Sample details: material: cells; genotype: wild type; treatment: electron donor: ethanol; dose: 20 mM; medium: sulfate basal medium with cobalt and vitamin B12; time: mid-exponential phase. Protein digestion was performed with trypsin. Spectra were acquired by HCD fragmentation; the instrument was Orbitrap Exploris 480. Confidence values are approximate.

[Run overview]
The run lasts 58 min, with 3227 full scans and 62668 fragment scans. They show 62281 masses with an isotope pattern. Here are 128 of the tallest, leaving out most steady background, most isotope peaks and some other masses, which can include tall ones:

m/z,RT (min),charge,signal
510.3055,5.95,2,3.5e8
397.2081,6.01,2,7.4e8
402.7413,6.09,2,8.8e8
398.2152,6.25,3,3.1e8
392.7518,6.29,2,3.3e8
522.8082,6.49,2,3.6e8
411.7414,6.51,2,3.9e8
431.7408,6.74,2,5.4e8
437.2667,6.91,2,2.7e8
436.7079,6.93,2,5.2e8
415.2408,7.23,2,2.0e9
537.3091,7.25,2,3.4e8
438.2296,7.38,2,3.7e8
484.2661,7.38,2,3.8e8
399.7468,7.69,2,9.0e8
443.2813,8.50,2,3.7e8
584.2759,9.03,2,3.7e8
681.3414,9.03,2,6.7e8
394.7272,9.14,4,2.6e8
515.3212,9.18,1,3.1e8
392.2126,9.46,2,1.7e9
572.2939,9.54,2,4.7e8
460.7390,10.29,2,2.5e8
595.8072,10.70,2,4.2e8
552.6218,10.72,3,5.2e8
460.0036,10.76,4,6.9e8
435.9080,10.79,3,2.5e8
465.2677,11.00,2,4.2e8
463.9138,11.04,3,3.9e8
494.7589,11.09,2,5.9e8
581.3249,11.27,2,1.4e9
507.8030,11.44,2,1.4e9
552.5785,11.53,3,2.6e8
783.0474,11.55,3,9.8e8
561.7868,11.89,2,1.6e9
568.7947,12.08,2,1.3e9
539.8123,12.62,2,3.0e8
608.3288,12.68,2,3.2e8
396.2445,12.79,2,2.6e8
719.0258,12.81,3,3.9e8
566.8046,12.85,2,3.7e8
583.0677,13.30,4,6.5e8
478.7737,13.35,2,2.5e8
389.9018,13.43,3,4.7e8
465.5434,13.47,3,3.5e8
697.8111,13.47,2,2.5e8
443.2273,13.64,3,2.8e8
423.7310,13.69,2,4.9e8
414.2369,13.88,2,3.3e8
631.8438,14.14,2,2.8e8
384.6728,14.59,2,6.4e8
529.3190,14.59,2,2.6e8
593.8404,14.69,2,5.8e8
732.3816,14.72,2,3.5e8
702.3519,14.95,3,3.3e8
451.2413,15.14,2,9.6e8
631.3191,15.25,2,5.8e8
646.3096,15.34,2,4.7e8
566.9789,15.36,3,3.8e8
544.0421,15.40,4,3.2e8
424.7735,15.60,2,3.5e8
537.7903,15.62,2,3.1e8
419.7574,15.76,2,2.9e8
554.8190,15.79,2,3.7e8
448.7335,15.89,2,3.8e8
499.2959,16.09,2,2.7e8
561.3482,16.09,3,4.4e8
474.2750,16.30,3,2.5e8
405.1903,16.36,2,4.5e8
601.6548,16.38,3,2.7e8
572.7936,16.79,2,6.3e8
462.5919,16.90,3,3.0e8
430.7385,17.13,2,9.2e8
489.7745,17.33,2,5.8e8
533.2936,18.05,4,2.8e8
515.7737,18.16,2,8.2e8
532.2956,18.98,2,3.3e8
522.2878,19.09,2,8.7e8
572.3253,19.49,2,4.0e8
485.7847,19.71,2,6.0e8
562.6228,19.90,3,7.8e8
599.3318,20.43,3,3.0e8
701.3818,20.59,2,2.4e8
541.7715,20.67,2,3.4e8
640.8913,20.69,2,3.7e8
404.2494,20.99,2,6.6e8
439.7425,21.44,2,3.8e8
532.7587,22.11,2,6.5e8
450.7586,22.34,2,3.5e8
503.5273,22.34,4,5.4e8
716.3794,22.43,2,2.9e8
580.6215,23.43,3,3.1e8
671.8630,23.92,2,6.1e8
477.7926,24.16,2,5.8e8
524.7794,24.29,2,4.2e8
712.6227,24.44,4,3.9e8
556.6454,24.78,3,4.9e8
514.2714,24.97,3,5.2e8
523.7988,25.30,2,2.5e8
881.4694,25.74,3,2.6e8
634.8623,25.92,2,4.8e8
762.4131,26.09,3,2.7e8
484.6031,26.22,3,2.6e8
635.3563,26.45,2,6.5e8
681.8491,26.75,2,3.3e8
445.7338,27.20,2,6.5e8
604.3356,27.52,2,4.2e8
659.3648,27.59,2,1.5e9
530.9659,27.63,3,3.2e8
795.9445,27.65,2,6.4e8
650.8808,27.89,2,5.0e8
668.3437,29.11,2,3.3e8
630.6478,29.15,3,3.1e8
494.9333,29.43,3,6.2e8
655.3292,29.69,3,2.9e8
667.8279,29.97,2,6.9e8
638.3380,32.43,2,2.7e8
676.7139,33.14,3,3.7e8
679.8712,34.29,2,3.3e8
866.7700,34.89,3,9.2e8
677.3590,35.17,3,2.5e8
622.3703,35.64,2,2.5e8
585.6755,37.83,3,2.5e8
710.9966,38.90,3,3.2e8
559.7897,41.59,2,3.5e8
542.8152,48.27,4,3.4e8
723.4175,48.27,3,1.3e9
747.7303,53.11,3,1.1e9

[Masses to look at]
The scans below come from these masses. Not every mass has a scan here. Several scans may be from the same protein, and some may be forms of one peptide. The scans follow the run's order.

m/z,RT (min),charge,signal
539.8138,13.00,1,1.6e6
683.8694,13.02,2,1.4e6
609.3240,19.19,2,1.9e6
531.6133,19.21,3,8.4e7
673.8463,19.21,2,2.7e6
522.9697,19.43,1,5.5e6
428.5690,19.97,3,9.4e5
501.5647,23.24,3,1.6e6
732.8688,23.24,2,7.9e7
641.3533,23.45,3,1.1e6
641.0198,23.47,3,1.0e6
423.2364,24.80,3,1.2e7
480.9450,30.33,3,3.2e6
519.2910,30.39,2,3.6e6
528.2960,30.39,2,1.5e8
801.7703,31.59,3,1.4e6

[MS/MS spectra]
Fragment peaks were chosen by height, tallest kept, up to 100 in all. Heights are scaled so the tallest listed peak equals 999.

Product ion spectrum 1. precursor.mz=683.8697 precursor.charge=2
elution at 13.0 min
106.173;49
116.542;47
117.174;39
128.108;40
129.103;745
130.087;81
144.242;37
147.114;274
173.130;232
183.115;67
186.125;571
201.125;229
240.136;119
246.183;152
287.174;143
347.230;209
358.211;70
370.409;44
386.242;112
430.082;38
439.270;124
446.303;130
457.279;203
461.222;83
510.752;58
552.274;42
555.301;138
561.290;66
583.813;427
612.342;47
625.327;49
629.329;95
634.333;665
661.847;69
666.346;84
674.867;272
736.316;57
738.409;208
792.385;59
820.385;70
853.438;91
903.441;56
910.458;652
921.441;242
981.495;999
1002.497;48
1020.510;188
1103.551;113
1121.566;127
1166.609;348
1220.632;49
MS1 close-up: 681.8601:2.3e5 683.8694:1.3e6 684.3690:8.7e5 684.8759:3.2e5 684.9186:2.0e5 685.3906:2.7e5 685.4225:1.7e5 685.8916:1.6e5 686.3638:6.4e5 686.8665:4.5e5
Assignments: 147.114 is y1 +K | 246.183 is y2 +V | 347.230 is y3 +T | 446.303 is y4 +V | 738.409 is y6 +YE | 853.438 is y7 +D | 910.458 is y8 +G | 981.495 is y9 +A | 555.301 is y10^2+ +K | 1166.609 is y11 +G | 583.813 is y11^2+ | 634.333 is y12^2+ +T | 201.125 is b2 +VT | 386.242 is b4 +GK | 457.279 is b5 +A | 629.329 is b7 +GD | 792.385 is b8 +Y | 921.441 is b9 +E | 461.222 is b9^2+ | 1020.510 is b10 +V | 510.752 is b10^2+ | 1121.566 is b11 +T | 1220.632 is b12 +V | 129.103 is y1-H2O | 130.087 is y1-NH3 | 625.327 is y12-H2O^2+ | 183.115 is b2-H2O | 240.136 is b3-H2O | 439.270 is b5-H2O | 1002.497 is b10-H2O | 1103.551 is b11-H2O | 552.274 is b11-H2O^2+ | 173.130 is a2 | 674.867 is precursor-H2O^2+ | 186.125 is int(GK) | 287.174 is int(TGK) | 358.211 is int(TGKA)
Proposed peptides:
1) VTGKAGDYEVTVK - very strong, 99%
From: Heterodisulfide reductase subunit A (C3Y92_17700, A0A4P6I4P8, Solidesulfovibrio carbinolicus)

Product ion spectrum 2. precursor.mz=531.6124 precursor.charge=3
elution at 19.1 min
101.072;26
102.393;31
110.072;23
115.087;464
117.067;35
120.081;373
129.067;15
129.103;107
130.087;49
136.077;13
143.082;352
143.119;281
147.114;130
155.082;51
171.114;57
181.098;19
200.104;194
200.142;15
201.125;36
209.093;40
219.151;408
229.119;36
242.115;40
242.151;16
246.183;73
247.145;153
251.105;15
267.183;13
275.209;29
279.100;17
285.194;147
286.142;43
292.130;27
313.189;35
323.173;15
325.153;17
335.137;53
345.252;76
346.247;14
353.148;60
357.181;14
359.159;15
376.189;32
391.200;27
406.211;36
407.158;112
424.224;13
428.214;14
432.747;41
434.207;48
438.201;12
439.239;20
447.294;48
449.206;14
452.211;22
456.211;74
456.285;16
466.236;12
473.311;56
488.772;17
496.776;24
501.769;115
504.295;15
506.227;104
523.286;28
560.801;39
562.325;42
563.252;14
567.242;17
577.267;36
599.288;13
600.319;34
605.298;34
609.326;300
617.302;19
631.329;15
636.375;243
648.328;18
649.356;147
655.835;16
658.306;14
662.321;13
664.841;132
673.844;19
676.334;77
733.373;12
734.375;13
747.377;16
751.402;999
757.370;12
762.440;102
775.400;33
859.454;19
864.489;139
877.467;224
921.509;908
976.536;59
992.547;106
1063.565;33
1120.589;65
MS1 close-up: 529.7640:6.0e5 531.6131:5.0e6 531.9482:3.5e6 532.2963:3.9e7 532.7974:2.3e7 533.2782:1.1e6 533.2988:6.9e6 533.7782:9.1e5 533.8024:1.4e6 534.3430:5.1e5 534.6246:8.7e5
Assignments: 147.114 is y1 +K | 275.209 is y2 +K | 346.247 is y3 +A | 447.294 is y4 +T | 562.325 is y5 +D | 649.356 is y6 +S | 762.440 is y7 +L | 877.467 is y8 +D | 439.239 is y8^2+ | 976.536 is y9 +V | 488.772 is y9^2+ | 1063.565 is y10 +S | 1120.589 is y11 +G | 560.801 is y11^2+ | 609.326 is y12^2+ +P | 673.844 is y13^2+ +E | 247.145 is b2 +FV | 376.189 is b3 +E | 617.302 is b6 +PGS | 129.103 is y1-H2O | 130.087 is y1-NH3 | 859.454 is y8-H2O | 523.286 is y10-H2O^2+ | 600.319 is y12-H2O^2+ | 664.841 is y13-H2O^2+ | 599.288 is b6-H2O | 219.151 is a2 | 242.115 is int(PGS) | 359.159 is int(GSVD) | 456.211 is int(PGSVD) | 120.081 is imm. F
Proposed peptides:
1) FVEPGSVDLSDTAKK - very strong, 99%
From: Heterodisulfide reductase subunit A (C3Y92_17700, A0A4P6I4P8, Solidesulfovibrio carbinolicus)
Probable co-eluting peptide: AAGIDYQVVK, 2+, precursor 532.30. Ions: 143.082 is b2 | 200.104 is b3 | 246.183 is y2 | 313.189 is b4 | 345.252 is y3 | 428.214 is b5 | 473.311 is y4 | 636.375 is y5 | 751.402 is y6 | 864.489 is y7 | 921.509 is y8 | 992.547 is y9

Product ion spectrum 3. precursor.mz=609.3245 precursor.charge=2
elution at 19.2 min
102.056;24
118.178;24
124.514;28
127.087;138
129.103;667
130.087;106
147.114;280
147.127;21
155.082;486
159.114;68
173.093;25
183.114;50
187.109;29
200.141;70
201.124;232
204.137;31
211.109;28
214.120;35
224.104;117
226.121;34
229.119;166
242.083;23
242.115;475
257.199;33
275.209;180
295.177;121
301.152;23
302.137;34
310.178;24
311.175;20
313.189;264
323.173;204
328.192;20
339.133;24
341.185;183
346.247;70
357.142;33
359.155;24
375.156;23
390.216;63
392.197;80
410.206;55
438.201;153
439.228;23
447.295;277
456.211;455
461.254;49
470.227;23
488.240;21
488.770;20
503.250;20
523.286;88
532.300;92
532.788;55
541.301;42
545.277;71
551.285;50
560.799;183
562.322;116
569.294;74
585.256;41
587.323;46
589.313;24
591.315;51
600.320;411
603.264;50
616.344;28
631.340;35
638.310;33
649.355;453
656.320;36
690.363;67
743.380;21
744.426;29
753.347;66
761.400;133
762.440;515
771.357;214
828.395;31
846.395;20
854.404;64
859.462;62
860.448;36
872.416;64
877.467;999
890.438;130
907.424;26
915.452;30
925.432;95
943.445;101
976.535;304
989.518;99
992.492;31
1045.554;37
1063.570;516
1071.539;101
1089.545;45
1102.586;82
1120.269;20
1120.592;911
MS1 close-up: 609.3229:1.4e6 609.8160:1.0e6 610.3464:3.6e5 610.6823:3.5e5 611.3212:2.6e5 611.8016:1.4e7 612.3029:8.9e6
Compared with scan 2, the neutral mass is about 375.18 Da lighter. The two peak together, so the shorter may have broken off the longer in the ion source. Recurring here: scan 2's y6, y7, y8, y9, y9^2+, y10, y11 and y11^2+. Moved by the same mass: that scan's b6 to 242.115 (b3 here).
Assignments: 147.114 is y1 +K | 275.209 is y2 +K | 346.247 is y3 +A | 447.295 is y4 +T | 562.322 is y5 +D | 649.355 is y6 +S | 762.440 is y7 +L | 877.467 is y8 +D | 976.535 is y9 +V | 488.770 is y9^2+ | 1063.570 is y10 +S | 1120.592 is y11 +G | 560.799 is y11^2+ | 155.082 is b2 +PG | 242.115 is b3 +S | 341.185 is b4 +V | 456.211 is b5 +D | 569.294 is b6 +L | 771.357 is b8 +SD | 943.445 is b10 +TA | 1071.539 is b11 +K | 129.103 is y1-H2O | 130.087 is y1-NH3 | 257.199 is y2-H2O | 631.340 is y6-H2O | 744.426 is y7-H2O | 859.462 is y8-H2O | 860.448 is y8-NH3 | 1045.554 is y10-H2O | 523.286 is y10-H2O^2+ | 1102.586 is y11-H2O | 224.104 is b3-H2O | 323.173 is b4-H2O | 438.201 is b5-H2O | 551.285 is b6-H2O | 753.347 is b8-H2O | 925.432 is b10-H2O | 127.087 is a2 | 214.120 is a3 | 313.189 is a4 | 541.301 is a6 | 915.452 is a10 | 600.320 is precursor-H2O^2+ | 159.114 is int(SV-CO) | 173.093 is int(TA) | 183.114 is int(LS-H2O) | 187.109 is int(SV) | 200.141 is int(AK) | 201.124 is int(LS) | 229.119 is int(DL) | 302.137 is int(SVD) | 359.155 is int(GSVD) | 375.156 is int(SDTA)
Proposed peptides:
1) PGSVDLSDTAKK - very strong, 99%
From: Heterodisulfide reductase subunit A (C3Y92_17700, A0A4P6I4P8, Solidesulfovibrio carbinolicus)

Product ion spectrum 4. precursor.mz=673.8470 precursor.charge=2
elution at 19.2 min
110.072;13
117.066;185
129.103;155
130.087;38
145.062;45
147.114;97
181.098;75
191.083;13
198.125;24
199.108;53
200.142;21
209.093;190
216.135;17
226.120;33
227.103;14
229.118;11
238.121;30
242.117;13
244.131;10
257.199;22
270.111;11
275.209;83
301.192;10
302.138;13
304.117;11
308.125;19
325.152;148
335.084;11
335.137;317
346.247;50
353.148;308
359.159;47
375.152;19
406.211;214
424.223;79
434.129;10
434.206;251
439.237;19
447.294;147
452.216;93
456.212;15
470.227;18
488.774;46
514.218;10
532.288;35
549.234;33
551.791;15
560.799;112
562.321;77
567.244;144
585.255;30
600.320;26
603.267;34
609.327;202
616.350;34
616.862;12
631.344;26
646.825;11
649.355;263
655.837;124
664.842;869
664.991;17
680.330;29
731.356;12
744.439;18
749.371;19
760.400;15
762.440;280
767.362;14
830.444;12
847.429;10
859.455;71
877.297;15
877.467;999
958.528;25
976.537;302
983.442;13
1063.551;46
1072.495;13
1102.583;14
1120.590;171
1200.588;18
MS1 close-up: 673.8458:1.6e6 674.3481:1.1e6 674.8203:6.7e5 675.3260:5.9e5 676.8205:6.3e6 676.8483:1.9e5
Relative to scan 3, this peptide measures about 129.05 Da heavier. The two peak together, so the shorter may have broken off the longer in the ion source. Recurring here: scan 3's y5, y6, y7, y8, y9, y9^2+, y11 and y11^2+. Moved by the same mass: scan 3's b4 to 470.227 (b5 here), b5 to 585.255 (b6 here), b10 to 1072.495 (b11 here), b11 to 1200.588 (b12 here).
Assignments: 147.114 is y1 +K | 275.209 is y2 +K | 346.247 is y3 +A | 447.294 is y4 +T | 562.321 is y5 +D | 649.355 is y6 +S | 762.440 is y7 +L | 877.467 is y8 +D | 439.237 is y8^2+ | 976.537 is y9 +V | 488.774 is y9^2+ | 532.288 is y10^2+ +S | 1120.590 is y11 +G | 560.799 is y11^2+ | 609.327 is y12^2+ +P | 227.103 is b2 +EP | 470.227 is b5 +GSV | 585.255 is b6 +D | 1072.495 is b11 | 1200.588 is b12 +K | 129.103 is y1-H2O | 130.087 is y1-NH3 | 257.199 is y2-H2O | 631.344 is y6-H2O | 859.455 is y8-H2O | 958.528 is y9-H2O | 1102.583 is y11-H2O | 551.791 is y11-H2O^2+ | 600.320 is y12-H2O^2+ | 209.093 is b2-H2O | 353.148 is b4-H2O | 452.216 is b5-H2O | 567.244 is b6-H2O | 680.330 is b7-H2O | 767.362 is b8-H2O | 983.442 is b10-H2O | 199.108 is a2 | 664.842 is precursor-H2O^2+ | 117.066 is int(GS-CO) | 145.062 is int(GS) | 200.142 is int(AK) | 226.120 is int(GSV-H2O) | 229.118 is int(DL) | 242.117 is int(PGS) | 244.131 is int(GSV) | 302.138 is int(SVD) | 304.117 is int(SDT) | 359.159 is int(GSVD) | 375.152 is int(SDTA) | 456.212 is int(PGSVD)
Proposed peptides:
1) EPGSVDLSDTAKK - very strong, 99%
From: Heterodisulfide reductase subunit A (C3Y92_17700, A0A4P6I4P8, Solidesulfovibrio carbinolicus)

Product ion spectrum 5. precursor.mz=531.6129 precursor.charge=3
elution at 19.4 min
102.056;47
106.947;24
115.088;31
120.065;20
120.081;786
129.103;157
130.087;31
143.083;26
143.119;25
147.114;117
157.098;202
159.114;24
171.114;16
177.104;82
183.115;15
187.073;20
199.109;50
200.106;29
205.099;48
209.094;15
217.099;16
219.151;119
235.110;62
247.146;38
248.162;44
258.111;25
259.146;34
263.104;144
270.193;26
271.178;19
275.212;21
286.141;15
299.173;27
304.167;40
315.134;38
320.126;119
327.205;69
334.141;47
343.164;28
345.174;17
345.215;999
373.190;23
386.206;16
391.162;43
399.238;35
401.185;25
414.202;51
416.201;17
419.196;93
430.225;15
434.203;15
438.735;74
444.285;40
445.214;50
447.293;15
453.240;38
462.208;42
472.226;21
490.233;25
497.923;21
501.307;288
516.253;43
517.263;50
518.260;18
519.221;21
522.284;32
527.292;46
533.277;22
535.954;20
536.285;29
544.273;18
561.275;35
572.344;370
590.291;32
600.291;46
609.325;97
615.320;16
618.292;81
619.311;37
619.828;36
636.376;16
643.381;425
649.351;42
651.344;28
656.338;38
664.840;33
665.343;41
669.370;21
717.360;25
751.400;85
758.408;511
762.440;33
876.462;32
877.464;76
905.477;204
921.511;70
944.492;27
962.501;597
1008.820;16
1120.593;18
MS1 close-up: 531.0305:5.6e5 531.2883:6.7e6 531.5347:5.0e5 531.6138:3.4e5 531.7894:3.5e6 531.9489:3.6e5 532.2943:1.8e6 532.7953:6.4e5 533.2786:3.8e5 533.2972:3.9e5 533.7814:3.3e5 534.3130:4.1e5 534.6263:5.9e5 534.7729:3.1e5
The same precursor as scan 2 and at about the same time. Shared peaks include scan 2's y1, y2, y4, y6, y7, y8, y11 and y12^2+.
Assignments: 147.114 is y1 +K | 275.212 is y2 +K | 447.293 is y4 +TA | 649.351 is y6 +SD | 762.440 is y7 +L | 877.464 is y8 +D | 1120.593 is y11 +GSV | 609.325 is y12^2+ +P | 247.146 is b2 +FV | 944.492 is b9 | 129.103 is y1-H2O | 130.087 is y1-NH3 | 430.225 is y8-H2O^2+ | 664.840 is y13-H2O^2+ | 665.343 is y13-NH3^2+ | 219.151 is a2 | 102.056 is imm. E | 120.081 is imm. F
Proposed peptides:
1) FVEPGSVDLSDTAKK - very strong, 99%
From: Heterodisulfide reductase subunit A (C3Y92_17700, A0A4P6I4P8, Solidesulfovibrio carbinolicus)
Probable co-eluting peptide: VGFDAAGVPTK, 2+, precursor 531.29. Ions: 157.098 is b2 | 248.162 is y2 | 304.167 is b3 | 345.215 is y3 | 419.196 is b4 | 444.285 is y4 | 490.233 is b5 | 501.307 is y5 | 572.344 is y6 | 618.292 is b7 | 643.381 is y7 | 717.360 is b8 | 758.408 is y8 | 905.477 is y9 | 962.501 is y10

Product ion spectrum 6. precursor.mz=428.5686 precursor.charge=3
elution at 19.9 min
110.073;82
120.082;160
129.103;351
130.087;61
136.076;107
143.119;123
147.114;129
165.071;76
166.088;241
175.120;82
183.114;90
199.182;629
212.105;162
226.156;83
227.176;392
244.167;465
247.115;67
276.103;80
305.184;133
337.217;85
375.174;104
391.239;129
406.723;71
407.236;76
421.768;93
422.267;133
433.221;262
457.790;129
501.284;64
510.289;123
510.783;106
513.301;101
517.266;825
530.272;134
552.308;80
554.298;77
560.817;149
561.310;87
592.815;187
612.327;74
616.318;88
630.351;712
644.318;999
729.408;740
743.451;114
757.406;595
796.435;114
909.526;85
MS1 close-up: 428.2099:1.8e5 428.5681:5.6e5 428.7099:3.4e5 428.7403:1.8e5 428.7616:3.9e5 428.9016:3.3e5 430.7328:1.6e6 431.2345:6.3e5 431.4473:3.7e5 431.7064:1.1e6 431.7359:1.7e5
Assignments: 147.114 is y1 +K | 244.167 is y2 +P | 391.239 is y3 +F | 554.298 is y4 +Y | 796.435 is y6 +NK | 909.526 is y7 +L | 592.815 is y9^2+ +M[Oxidation]Q | 247.115 is b2 +VM[Oxidation] | 375.174 is b3 +Q | 129.103 is y1-H2O | 130.087 is y1-NH3 | 226.156 is y2-H2O | 510.783 is y8-NH3^2+ | 560.817 is y9-CH4SO^2+ | 183.114 is b2-CH4SO | 407.236 is precursor-CH4SO^3+ | 120.082 is imm. F | 136.076 is imm. Y
Proposed peptides:
1) VM[Oxidation]QLNKYFPK - very strong, 99%
From: Heterodisulfide reductase subunit A (C3Y92_17700, A0A4P6I4P8, Solidesulfovibrio carbinolicus)

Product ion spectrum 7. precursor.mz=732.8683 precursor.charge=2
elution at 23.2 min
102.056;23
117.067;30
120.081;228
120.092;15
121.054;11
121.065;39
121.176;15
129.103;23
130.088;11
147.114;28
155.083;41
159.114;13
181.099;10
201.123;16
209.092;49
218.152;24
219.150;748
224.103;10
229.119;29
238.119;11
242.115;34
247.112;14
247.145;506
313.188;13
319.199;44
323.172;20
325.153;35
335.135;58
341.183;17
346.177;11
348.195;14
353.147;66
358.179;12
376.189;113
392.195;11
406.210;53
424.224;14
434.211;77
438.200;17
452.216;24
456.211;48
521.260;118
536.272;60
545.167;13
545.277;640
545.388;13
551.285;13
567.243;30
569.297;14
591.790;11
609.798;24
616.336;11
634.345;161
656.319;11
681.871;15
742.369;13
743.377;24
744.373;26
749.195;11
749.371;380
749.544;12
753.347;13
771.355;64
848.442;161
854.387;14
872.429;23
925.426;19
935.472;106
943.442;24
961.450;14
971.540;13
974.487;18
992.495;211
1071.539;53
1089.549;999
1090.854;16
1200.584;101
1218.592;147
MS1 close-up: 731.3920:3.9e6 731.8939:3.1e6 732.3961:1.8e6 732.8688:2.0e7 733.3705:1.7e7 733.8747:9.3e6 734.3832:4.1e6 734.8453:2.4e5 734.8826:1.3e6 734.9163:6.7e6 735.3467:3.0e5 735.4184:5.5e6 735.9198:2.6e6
Against scan 2, this peptide measures about 128.09 Da lighter. Recurring here: scan 2's b2, b3 and y1. Shifted by that mass: scan 2's y3 to 218.152 (y2 here), y4 to 319.199 (y3 here), y6 to 521.260 (y5 here), y7 to 634.345 (y6 here), y8 to 749.371 (y7 here).
Assignments: 147.114 is y1 +K | 218.152 is y2 +A | 319.199 is y3 +T | 521.260 is y5 +SD | 634.345 is y6 +L | 749.371 is y7 +D | 848.442 is y8 +V | 935.472 is y9 +S | 992.495 is y10 +G | 1089.549 is y11 +P | 545.277 is y11^2+ | 1218.592 is y12 +E | 609.798 is y12^2+ | 247.145 is b2 +FV | 376.189 is b3 +E | 129.103 is y1-H2O | 130.088 is y1-NH3 | 201.123 is y2-NH3 | 616.336 is y6-H2O | 974.487 is y10-H2O | 1071.539 is y11-H2O | 536.272 is y11-H2O^2+ | 1200.584 is y12-H2O | 358.179 is b3-H2O | 219.150 is a2 | 348.195 is a3 | 155.083 is int(PG) | 224.103 is int(PGS-H2O) | 229.119 is int(VE) | 242.115 is int(PGS) | 341.183 is int(PGSV) | 456.211 is int(PGSVD) | 569.297 is int(PGSVDL) | 102.056 is imm. E | 120.081 is imm. F
Proposed peptides:
1) FVEPGSVDLSDTAK - very strong, 99%
From: Heterodisulfide reductase subunit A (C3Y92_17700, A0A4P6I4P8, Solidesulfovibrio carbinolicus)

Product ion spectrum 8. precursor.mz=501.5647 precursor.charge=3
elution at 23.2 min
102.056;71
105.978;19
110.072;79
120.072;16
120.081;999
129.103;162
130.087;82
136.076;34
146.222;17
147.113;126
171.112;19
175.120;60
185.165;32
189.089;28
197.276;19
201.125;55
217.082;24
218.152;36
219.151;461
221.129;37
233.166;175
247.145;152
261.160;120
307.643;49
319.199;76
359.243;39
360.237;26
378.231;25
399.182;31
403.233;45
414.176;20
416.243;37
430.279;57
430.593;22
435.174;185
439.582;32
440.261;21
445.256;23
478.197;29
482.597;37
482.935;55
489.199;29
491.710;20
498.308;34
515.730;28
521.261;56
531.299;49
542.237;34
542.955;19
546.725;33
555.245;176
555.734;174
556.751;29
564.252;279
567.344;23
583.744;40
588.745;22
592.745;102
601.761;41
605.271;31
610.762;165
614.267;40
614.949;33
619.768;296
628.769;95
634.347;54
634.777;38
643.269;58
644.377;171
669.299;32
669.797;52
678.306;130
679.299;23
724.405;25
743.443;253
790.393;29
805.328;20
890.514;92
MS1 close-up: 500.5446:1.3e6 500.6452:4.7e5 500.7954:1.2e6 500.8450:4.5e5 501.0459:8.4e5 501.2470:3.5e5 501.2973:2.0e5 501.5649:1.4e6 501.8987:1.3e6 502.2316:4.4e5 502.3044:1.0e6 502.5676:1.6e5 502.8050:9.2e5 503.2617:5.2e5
Relative to scan 7, the neutral mass is about 37.95 Da heavier. Shared peaks include scan 7's b2, y1, y2, y3, y5 and y6. Shifted by that mass, divided by the ion's charge: that scan's y11^2+ to 564.252, y12^2+ to 628.769.
Assignments: 147.113 is y1 +K | 218.152 is y2 +A | 319.199 is y3 +T | 521.261 is y5 +SD | 634.347 is y6 +L | 515.730 is y10^2+ | 564.252 is y11^2+ +P | 628.769 is y12^2+ +E | 678.306 is y13^2+ +V | 247.145 is b2 +FV | 129.103 is y1-H2O | 130.087 is y1-NH3 | 201.125 is y2-NH3 | 555.245 is y11-H2O^2+ | 555.734 is y11-NH3^2+ | 619.768 is y12-H2O^2+ | 669.299 is y13-H2O^2+ | 669.797 is y13-NH3^2+ | 219.151 is a2 | 189.089 is int(DT-CO) | 217.082 is int(DT) | 102.056 is imm. E | 120.081 is imm. F
Proposed peptides:
1) FVEPGSVDLSDTAK with a calcium ion in place of two protons (+37.947 Da) (unlocalised) - strong, 90%
From: Heterodisulfide reductase subunit A (C3Y92_17700, A0A4P6I4P8, Solidesulfovibrio carbinolicus)

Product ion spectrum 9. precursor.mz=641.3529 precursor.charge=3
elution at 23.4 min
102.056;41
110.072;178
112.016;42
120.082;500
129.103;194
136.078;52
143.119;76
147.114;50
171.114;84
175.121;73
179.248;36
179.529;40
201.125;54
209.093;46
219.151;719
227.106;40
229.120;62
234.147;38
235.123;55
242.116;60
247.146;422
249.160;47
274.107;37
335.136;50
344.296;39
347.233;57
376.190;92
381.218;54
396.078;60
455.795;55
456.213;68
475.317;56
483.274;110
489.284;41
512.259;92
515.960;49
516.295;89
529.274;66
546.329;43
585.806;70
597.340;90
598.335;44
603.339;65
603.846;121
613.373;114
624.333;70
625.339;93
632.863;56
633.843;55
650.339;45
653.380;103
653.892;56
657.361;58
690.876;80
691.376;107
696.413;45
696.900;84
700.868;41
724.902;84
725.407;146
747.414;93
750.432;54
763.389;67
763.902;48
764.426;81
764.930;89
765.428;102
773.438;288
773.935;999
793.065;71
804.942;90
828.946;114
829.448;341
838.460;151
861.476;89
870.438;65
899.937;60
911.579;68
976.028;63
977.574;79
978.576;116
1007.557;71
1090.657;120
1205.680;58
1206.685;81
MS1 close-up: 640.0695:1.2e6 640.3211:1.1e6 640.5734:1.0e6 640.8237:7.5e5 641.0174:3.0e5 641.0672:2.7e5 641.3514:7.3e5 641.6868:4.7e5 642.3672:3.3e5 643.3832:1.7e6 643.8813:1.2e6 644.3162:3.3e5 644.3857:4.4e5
Assignments: 147.114 is y1 +K | 234.147 is y2 +S | 347.233 is y3 +L | 475.317 is y4 +K | 977.574 is y9 | 489.284 is y9^2+ | 1090.657 is y10 +L | 1205.680 is y11 +D | 603.339 is y11^2+ | 724.902 is y14^2+ +GSV | 773.438 is y15^2+ +P | 515.960 is y15^3+ | 247.146 is b2 +FV | 376.190 is b3 +E | 129.103 is y1-H2O | 764.426 is y15-H2O^2+ | 764.930 is y15-NH3^2+ | 828.946 is y16-H2O^2+ | 829.448 is y16-NH3^2+ | 512.259 is b5-H2O | 219.151 is a2 | 242.116 is int(PGS) | 456.213 is int(PGSVD) | 102.056 is imm. E | 120.082 is imm. F | 516.295 is y15^3+ isotope | 603.846 is y11^2+ isotope | 725.407 is y14^2+ isotope | 765.428 is y15-NH3^2+ isotope | 773.935 is y15^2+ isotope | 978.576 is y9 isotope | 1206.685 is y11 isotope
Proposed peptides:
1) FVEPGSVDLSDTAKKLSK as its M+1 isotope - very strong, 99%
From: Heterodisulfide reductase subunit A (C3Y92_17700, A0A4P6I4P8, Solidesulfovibrio carbinolicus)

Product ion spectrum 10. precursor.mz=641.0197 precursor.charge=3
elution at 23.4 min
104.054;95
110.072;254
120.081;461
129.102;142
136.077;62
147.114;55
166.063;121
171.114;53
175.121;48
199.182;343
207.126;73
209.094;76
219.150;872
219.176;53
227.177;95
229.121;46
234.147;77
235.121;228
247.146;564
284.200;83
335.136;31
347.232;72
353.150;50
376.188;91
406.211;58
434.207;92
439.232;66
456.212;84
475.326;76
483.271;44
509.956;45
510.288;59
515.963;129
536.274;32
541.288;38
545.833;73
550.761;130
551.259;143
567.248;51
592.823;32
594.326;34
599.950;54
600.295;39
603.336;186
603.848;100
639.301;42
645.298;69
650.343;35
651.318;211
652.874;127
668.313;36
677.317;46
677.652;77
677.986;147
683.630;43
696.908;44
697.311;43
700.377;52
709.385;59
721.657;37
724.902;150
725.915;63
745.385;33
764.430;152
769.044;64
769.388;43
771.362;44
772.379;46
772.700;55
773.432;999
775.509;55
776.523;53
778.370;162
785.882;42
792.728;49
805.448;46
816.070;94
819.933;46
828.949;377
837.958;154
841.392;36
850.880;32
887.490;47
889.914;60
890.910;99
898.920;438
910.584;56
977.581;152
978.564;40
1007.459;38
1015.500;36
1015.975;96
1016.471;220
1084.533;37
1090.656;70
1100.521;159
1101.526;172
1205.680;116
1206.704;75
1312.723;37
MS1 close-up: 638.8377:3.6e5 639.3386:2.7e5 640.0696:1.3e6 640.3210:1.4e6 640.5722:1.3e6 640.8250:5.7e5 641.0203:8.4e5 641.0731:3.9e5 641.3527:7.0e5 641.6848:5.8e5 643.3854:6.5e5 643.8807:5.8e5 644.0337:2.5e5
Compared with scan 5, this peptide measures about 328.22 Da heavier. The peaks in common include scan 5's b2 and y1. Shifted by that mass, divided by the ion's charge: that scan's y4 to 775.509 (y7 here), y6 to 977.581 (y9 here), y7 to 1090.656 (y10 here), y8 to 1205.680 (y11 here), y12^2+ to 773.432 (y15^2+ here).
Assignments: 147.114 is y1 +K | 234.147 is y2 +S | 347.232 is y3 +L | 475.326 is y4 +K | 775.509 is y7 +TAK | 977.581 is y9 +SD | 1090.656 is y10 +L | 545.833 is y10^2+ | 1205.680 is y11 +D | 603.336 is y11^2+ | 652.874 is y12^2+ +V | 724.902 is y14^2+ +GS | 773.432 is y15^2+ +P | 837.958 is y16^2+ +E | 887.490 is y17^2+ +V | 247.146 is b2 +FV | 376.188 is b3 +E | 129.102 is y1-H2O | 764.430 is y15-H2O^2+ | 828.949 is y16-H2O^2+ | 219.150 is a2 | 229.121 is int(VE) | 456.212 is int(PGSVD) | 120.081 is imm. F
Proposed peptides:
1) FVEPGSVDLSDTAKKLSK - very strong, 99%
From: Heterodisulfide reductase subunit A (C3Y92_17700, A0A4P6I4P8, Solidesulfovibrio carbinolicus)
Probable co-eluting peptide: ILGLMPHPEAFNHPTNHPDYTR, 4+, precursor 640.07. Ions: 175.121 is y1 | 227.177 is b2 | 284.200 is b3 | 439.232 is y3 | 651.318 is y5 | 1100.521 is y9

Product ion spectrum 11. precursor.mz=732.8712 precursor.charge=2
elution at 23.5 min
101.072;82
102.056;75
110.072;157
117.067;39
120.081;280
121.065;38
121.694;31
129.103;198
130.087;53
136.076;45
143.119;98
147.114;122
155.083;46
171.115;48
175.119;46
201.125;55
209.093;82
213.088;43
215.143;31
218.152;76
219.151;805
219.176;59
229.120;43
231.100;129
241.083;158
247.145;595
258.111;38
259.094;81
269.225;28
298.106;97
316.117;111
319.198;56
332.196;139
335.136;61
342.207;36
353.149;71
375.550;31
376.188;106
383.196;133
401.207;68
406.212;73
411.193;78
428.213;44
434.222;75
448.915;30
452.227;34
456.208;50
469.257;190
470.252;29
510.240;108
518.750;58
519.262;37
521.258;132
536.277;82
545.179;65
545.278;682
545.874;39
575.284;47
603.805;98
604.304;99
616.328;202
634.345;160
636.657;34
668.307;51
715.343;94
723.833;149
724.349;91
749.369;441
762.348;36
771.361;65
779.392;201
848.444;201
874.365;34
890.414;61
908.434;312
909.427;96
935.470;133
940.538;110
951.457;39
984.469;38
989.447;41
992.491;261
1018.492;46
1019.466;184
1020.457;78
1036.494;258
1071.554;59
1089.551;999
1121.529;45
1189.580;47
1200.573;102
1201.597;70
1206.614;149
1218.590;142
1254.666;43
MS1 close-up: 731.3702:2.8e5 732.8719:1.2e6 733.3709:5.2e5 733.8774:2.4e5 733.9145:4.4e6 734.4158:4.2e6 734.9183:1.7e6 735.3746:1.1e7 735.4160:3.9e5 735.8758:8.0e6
The same precursor as scan 7 and at about the same time. Shared peaks include scan 7's y6, y7, y8, y9, y10, y11, y11^2+ and y12.
Assignments: 147.114 is y1 +K | 218.152 is y2 +A | 319.198 is y3 +T | 434.222 is y4 +D | 521.258 is y5 +S | 634.345 is y6 +L | 749.369 is y7 +D | 848.444 is y8 +V | 935.470 is y9 +S | 992.491 is y10 +G | 1089.551 is y11 +P | 545.278 is y11^2+ | 1218.590 is y12 +E | 247.145 is b2 +FV | 376.188 is b3 +E | 129.103 is y1-H2O | 130.087 is y1-NH3 | 201.125 is y2-NH3 | 616.328 is y6-H2O | 536.277 is y11-H2O^2+ | 1200.573 is y12-H2O | 219.151 is a2 | 724.349 is precursor-NH3^2+ | 155.083 is int(PG) | 229.120 is int(VE) | 383.196 is int(VEPG) | 456.208 is int(PGSVD) | 102.056 is imm. E | 120.081 is imm. F
Proposed peptides:
1) FVEPGSVDLSDTAK - very strong, 99%
From: Heterodisulfide reductase subunit A (C3Y92_17700, A0A4P6I4P8, Solidesulfovibrio carbinolicus)

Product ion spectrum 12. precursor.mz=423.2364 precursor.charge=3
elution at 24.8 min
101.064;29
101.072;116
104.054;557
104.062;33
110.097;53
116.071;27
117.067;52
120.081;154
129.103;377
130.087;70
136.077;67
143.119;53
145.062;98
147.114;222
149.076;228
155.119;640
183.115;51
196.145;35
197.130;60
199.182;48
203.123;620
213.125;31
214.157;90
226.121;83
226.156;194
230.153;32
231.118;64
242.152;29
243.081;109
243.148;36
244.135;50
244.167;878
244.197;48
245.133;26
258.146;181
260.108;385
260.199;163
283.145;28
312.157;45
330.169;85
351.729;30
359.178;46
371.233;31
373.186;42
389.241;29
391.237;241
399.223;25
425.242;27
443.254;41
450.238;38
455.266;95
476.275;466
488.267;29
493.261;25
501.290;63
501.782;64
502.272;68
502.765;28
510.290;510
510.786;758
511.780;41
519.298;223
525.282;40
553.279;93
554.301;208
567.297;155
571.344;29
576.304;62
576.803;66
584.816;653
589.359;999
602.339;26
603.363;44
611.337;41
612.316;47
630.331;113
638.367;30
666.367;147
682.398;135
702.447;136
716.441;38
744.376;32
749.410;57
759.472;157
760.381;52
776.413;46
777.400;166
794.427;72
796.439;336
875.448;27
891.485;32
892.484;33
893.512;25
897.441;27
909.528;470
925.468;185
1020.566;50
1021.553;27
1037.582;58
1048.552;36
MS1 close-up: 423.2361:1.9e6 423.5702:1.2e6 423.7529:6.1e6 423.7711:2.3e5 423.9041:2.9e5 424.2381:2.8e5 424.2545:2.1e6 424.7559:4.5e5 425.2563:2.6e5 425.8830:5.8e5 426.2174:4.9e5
Against scan 6, the neutral mass is about 16.00 Da lighter. Shared peaks include scan 6's y1, y2, y3, y4, y6 and y7. Moved by the same mass, divided by the ion's charge: scan 6's b2 to 231.118, b3 to 359.178, y9^2+ to 584.816.
Assignments: 147.114 is y1 +K | 244.167 is y2 +P | 391.237 is y3 +F | 554.301 is y4 +Y | 682.398 is y5 +K | 796.439 is y6 +N | 909.528 is y7 +L | 455.266 is y7^2+ | 1037.582 is y8 +Q | 519.298 is y8^2+ | 584.816 is y9^2+ +M | 231.118 is b2 +VM | 359.178 is b3 +Q | 129.103 is y1-H2O | 130.087 is y1-NH3 | 226.156 is y2-H2O | 1020.566 is y8-NH3 | 510.786 is y8-NH3^2+ | 576.304 is y9-NH3^2+ | 203.123 is a2 | 214.157 is int(QL-CO) | 242.152 is int(QL) | 243.148 is int(NK) | 260.108 is int(MQ) | 553.279 is int(NKYF) | 101.072 is imm. Q | 104.054 is imm. M | 120.081 is imm. F | 136.077 is imm. Y | 576.803 is y9-NH3^2+ isotope
Proposed peptides:
1) VMQLNKYFPK - very strong, 99%
From: Heterodisulfide reductase subunit A (C3Y92_17700, A0A4P6I4P8, Solidesulfovibrio carbinolicus)

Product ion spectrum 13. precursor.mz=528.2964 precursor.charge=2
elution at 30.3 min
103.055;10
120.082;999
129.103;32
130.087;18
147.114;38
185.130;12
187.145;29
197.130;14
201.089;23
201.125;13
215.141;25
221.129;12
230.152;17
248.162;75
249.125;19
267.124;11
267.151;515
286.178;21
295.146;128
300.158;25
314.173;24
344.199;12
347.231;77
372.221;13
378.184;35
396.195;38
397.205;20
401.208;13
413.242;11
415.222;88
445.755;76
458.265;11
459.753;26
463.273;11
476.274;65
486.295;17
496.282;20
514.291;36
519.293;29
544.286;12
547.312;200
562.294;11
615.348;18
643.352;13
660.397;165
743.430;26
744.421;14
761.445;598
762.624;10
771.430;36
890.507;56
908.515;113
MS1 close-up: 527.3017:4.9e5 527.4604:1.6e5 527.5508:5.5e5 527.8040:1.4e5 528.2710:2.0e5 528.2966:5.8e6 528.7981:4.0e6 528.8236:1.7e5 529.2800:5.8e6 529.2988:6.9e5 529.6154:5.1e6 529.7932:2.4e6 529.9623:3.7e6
Assignments: 147.114 is y1 +K | 248.162 is y2 +T | 347.231 is y3 +V | 476.274 is y4 +E | 547.312 is y5 +A | 660.397 is y6 +L | 761.445 is y7 +T | 908.515 is y8 +F | 295.146 is b2 +FF | 396.195 is b3 +T | 129.103 is y1-H2O | 130.087 is y1-NH3 | 230.152 is y2-H2O | 458.265 is y4-H2O | 743.430 is y7-H2O | 744.421 is y7-NH3 | 372.221 is y7-H2O^2+ | 890.507 is y8-H2O | 445.755 is y8-H2O^2+ | 378.184 is b3-H2O | 267.151 is a2 | 519.293 is precursor-H2O^2+ | 185.130 is int(LA) | 187.145 is int(TL-CO) | 197.130 is int(TL-H2O) | 201.089 is int(AE) | 201.125 is int(VT) | 215.141 is int(TL) | 221.129 is int(FT-CO) | 249.125 is int(FT) | 286.178 is int(TLA) | 300.158 is int(AEV) | 314.173 is int(LAE) | 401.208 is int(AEVT) | 413.242 is int(LAEV) | 415.222 is int(TLAE) | 120.082 is imm. F
Proposed peptides:
1) FFTLAEVTK - very strong, 99%
From: Heterodisulfide reductase subunit A (C3Y92_17700, A0A4P6I4P8, Solidesulfovibrio carbinolicus)

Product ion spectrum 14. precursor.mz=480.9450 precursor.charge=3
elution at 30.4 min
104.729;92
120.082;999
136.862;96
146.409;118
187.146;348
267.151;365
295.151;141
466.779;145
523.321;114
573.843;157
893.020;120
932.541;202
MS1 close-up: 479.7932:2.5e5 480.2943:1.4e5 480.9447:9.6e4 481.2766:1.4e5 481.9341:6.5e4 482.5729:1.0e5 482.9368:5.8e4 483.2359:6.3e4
Assignments: 932.541 is y9 | 466.779 is y9^2+ | 523.321 is y10^2+ +L | 573.843 is y11^2+ +T | 267.151 is a2 | 120.082 is imm. F
Proposed peptides:
1) FFTLAEVTKVTGK - strong, 90%
From: Heterodisulfide reductase subunit A (C3Y92_17700, A0A4P6I4P8, Solidesulfovibrio carbinolicus)

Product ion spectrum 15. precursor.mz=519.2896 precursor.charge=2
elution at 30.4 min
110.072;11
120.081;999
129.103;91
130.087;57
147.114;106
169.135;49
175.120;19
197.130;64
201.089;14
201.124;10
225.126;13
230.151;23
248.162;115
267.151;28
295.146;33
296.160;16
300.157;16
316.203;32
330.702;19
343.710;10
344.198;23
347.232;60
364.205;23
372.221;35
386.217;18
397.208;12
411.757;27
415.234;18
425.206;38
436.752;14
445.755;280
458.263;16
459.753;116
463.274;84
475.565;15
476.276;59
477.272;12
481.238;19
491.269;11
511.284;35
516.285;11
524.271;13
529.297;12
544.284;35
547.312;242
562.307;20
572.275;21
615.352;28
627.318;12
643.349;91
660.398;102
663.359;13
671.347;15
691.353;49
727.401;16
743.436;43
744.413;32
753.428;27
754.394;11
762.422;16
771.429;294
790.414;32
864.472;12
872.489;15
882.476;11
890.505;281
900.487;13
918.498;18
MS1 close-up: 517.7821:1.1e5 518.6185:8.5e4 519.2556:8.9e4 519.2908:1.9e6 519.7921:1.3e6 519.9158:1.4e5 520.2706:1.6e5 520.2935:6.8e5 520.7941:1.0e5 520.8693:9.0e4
Against scan 13, this peptide measures about 18.01 Da lighter. Recurring here: that scan's b2, y1, y2, y3, y4, y5 and y6. Shifted by that mass: scan 13's y7 to 743.436, y8 to 890.505.
Assignments: 147.114 is y1 +K | 248.162 is y2 +T | 347.232 is y3 +V | 476.276 is y4 +E | 547.312 is y5 +A | 660.398 is y6 +L | 330.702 is y6^2+ | 743.436 is y7 +T[Dehydrated] | 372.221 is y7^2+ | 890.505 is y8 +F | 445.755 is y8^2+ | 295.146 is b2 +FF | 491.269 is b4 +T[Dehydrated]L | 562.307 is b5 +A | 691.353 is b6 +E | 790.414 is b7 +V | 129.103 is y1-H2O | 130.087 is y1-NH3 | 230.151 is y2-H2O | 458.263 is y4-H2O | 529.297 is y5-H2O | 872.489 is y8-H2O | 436.752 is y8-H2O^2+ | 267.151 is a2 | 463.274 is a4 | 663.359 is a6 | 762.422 is a7 | 169.135 is int(T[Dehydrated]L-CO) | 197.130 is int(T[Dehydrated]L) | 201.089 is int(AE) | 201.124 is int(VT) | 300.157 is int(AEV) | 344.198 is int(FT[Dehydrated]L) | 397.208 is int(T[Dehydrated]LAE) | 415.234 is int(FT[Dehydrated]LA) | 120.081 is imm. F
Proposed peptides:
1) FFT[Dehydrated]LAEVTK - strong, 90%
From: Heterodisulfide reductase subunit A (C3Y92_17700, A0A4P6I4P8, Solidesulfovibrio carbinolicus)

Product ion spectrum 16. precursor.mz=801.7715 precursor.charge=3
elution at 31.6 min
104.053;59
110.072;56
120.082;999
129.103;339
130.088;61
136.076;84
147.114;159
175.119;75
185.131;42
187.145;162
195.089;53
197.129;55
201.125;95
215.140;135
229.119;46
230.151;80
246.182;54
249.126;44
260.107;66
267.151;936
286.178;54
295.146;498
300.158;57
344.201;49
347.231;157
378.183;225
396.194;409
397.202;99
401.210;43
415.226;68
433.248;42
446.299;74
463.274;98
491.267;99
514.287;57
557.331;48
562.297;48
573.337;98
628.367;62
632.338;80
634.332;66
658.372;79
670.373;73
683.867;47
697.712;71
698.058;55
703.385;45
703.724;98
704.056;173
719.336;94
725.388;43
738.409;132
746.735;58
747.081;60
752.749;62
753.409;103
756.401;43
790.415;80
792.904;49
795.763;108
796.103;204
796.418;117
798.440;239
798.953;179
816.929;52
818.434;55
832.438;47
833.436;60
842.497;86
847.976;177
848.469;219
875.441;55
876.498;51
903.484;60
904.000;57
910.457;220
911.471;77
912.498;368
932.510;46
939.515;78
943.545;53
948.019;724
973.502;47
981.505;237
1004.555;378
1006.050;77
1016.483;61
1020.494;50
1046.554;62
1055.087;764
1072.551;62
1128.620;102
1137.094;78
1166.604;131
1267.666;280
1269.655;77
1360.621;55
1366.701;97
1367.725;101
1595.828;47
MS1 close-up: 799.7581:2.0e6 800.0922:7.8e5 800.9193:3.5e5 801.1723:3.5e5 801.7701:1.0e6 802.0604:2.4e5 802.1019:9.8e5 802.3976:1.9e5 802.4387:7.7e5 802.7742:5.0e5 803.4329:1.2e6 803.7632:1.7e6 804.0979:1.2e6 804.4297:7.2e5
Against scan 14, the neutral mass is about 962.48 Da heavier. Moved by the same mass, divided by the ion's charge: scan 14's y9^2+ to 948.019 (y18^2+ here), y10^2+ to 1004.555 (y19^2+ here), y11^2+ to 1055.087 (y20^2+ here).
Assignments: 147.114 is y1 +K | 246.182 is y2 +V | 347.231 is y3 +T | 446.299 is y4 +V | 738.409 is y6 +YE | 910.457 is y8 +GD | 981.505 is y9 +A | 1166.604 is y11 +GK | 1267.666 is y12 +T | 634.332 is y12^2+ | 683.867 is y13^2+ +V | 798.440 is y15^2+ +TK | 847.976 is y16^2+ +V | 912.498 is y17^2+ +E | 948.019 is y18^2+ +A | 1004.555 is y19^2+ +L | 1055.087 is y20^2+ +T | 703.724 is y20^3+ | 1128.620 is y21^2+ +F | 752.749 is y21^3+ | 295.146 is b2 +FF | 396.194 is b3 +T | 129.103 is y1-H2O | 130.088 is y1-NH3 | 215.140 is y4-NH3^2+ | 557.331 is y5-H2O | 903.484 is y17-H2O^2+ | 939.515 is y18-NH3^2+ | 1046.554 is y20-NH3^2+ | 378.183 is b3-H2O | 491.267 is b4-H2O | 562.297 is b5-H2O | 790.415 is b7-H2O | 703.385 is b13-NH3^2+ | 267.151 is a2 | 795.763 is precursor-H2O^3+ | 796.103 is precursor-NH3^3+ | 185.131 is int(LA) | 201.125 is int(VT) | 229.119 is int(EV) | 230.151 is int(TK) | 249.126 is int(FT) | 286.178 is int(TLA) | 300.158 is int(AEV) | 433.248 is int(FTLA) | 120.082 is imm. F | 136.076 is imm. Y | 704.056 is y20^3+ isotope
Proposed peptides:
1) FFTLAEVTKVTGKAGDYEVTVK - very strong, 99%
From: Heterodisulfide reductase subunit A (C3Y92_17700, A0A4P6I4P8, Solidesulfovibrio carbinolicus)

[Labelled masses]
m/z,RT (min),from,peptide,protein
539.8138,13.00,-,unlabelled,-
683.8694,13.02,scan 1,VTGKAGDYEVTVK,Heterodisulfide reductase subunit A (A0A4P6I4P8)
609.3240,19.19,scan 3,PGSVDLSDTAKK,Heterodisulfide reductase subunit A (A0A4P6I4P8)
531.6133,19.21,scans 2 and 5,FVEPGSVDLSDTAKK,Heterodisulfide reductase subunit A (A0A4P6I4P8)
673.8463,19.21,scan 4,EPGSVDLSDTAKK,Heterodisulfide reductase subunit A (A0A4P6I4P8)
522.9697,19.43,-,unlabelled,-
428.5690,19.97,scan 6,VM[Oxidation]QLNKYFPK,Heterodisulfide reductase subunit A (A0A4P6I4P8)
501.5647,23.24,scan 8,"FVEPGSVDLSDTAK plus a calcium ion in place of two protons (+37.947 Da), site not determined",Heterodisulfide reductase subunit A (A0A4P6I4P8)
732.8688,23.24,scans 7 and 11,FVEPGSVDLSDTAK,Heterodisulfide reductase subunit A (A0A4P6I4P8)
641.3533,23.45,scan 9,FVEPGSVDLSDTAKKLSK as its M+1 isotope,Heterodisulfide reductase subunit A (A0A4P6I4P8)
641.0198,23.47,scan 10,FVEPGSVDLSDTAKKLSK,Heterodisulfide reductase subunit A (A0A4P6I4P8)
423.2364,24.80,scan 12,VMQLNKYFPK,Heterodisulfide reductase subunit A (A0A4P6I4P8)
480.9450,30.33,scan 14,FFTLAEVTKVTGK,Heterodisulfide reductase subunit A (A0A4P6I4P8)
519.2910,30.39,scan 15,FFT[Dehydrated]LAEVTK,Heterodisulfide reductase subunit A (A0A4P6I4P8)
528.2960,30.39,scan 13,FFTLAEVTK,Heterodisulfide reductase subunit A (A0A4P6I4P8)
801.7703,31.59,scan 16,FFTLAEVTKVTGKAGDYEVTVK,Heterodisulfide reductase subunit A (A0A4P6I4P8)

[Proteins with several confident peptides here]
- Scans 1, 2, 3, 4, 5, 6, 7, 8, 9, 10, 11, 12, 13, 14, 15 and 16: 10 peptides of Heterodisulfide reductase subunit A (C3Y92_17700, A0A4P6I4P8, Solidesulfovibrio carbinolicus). These scans cover residues 42-51, 74-95 and 100-117 of its 413 residues.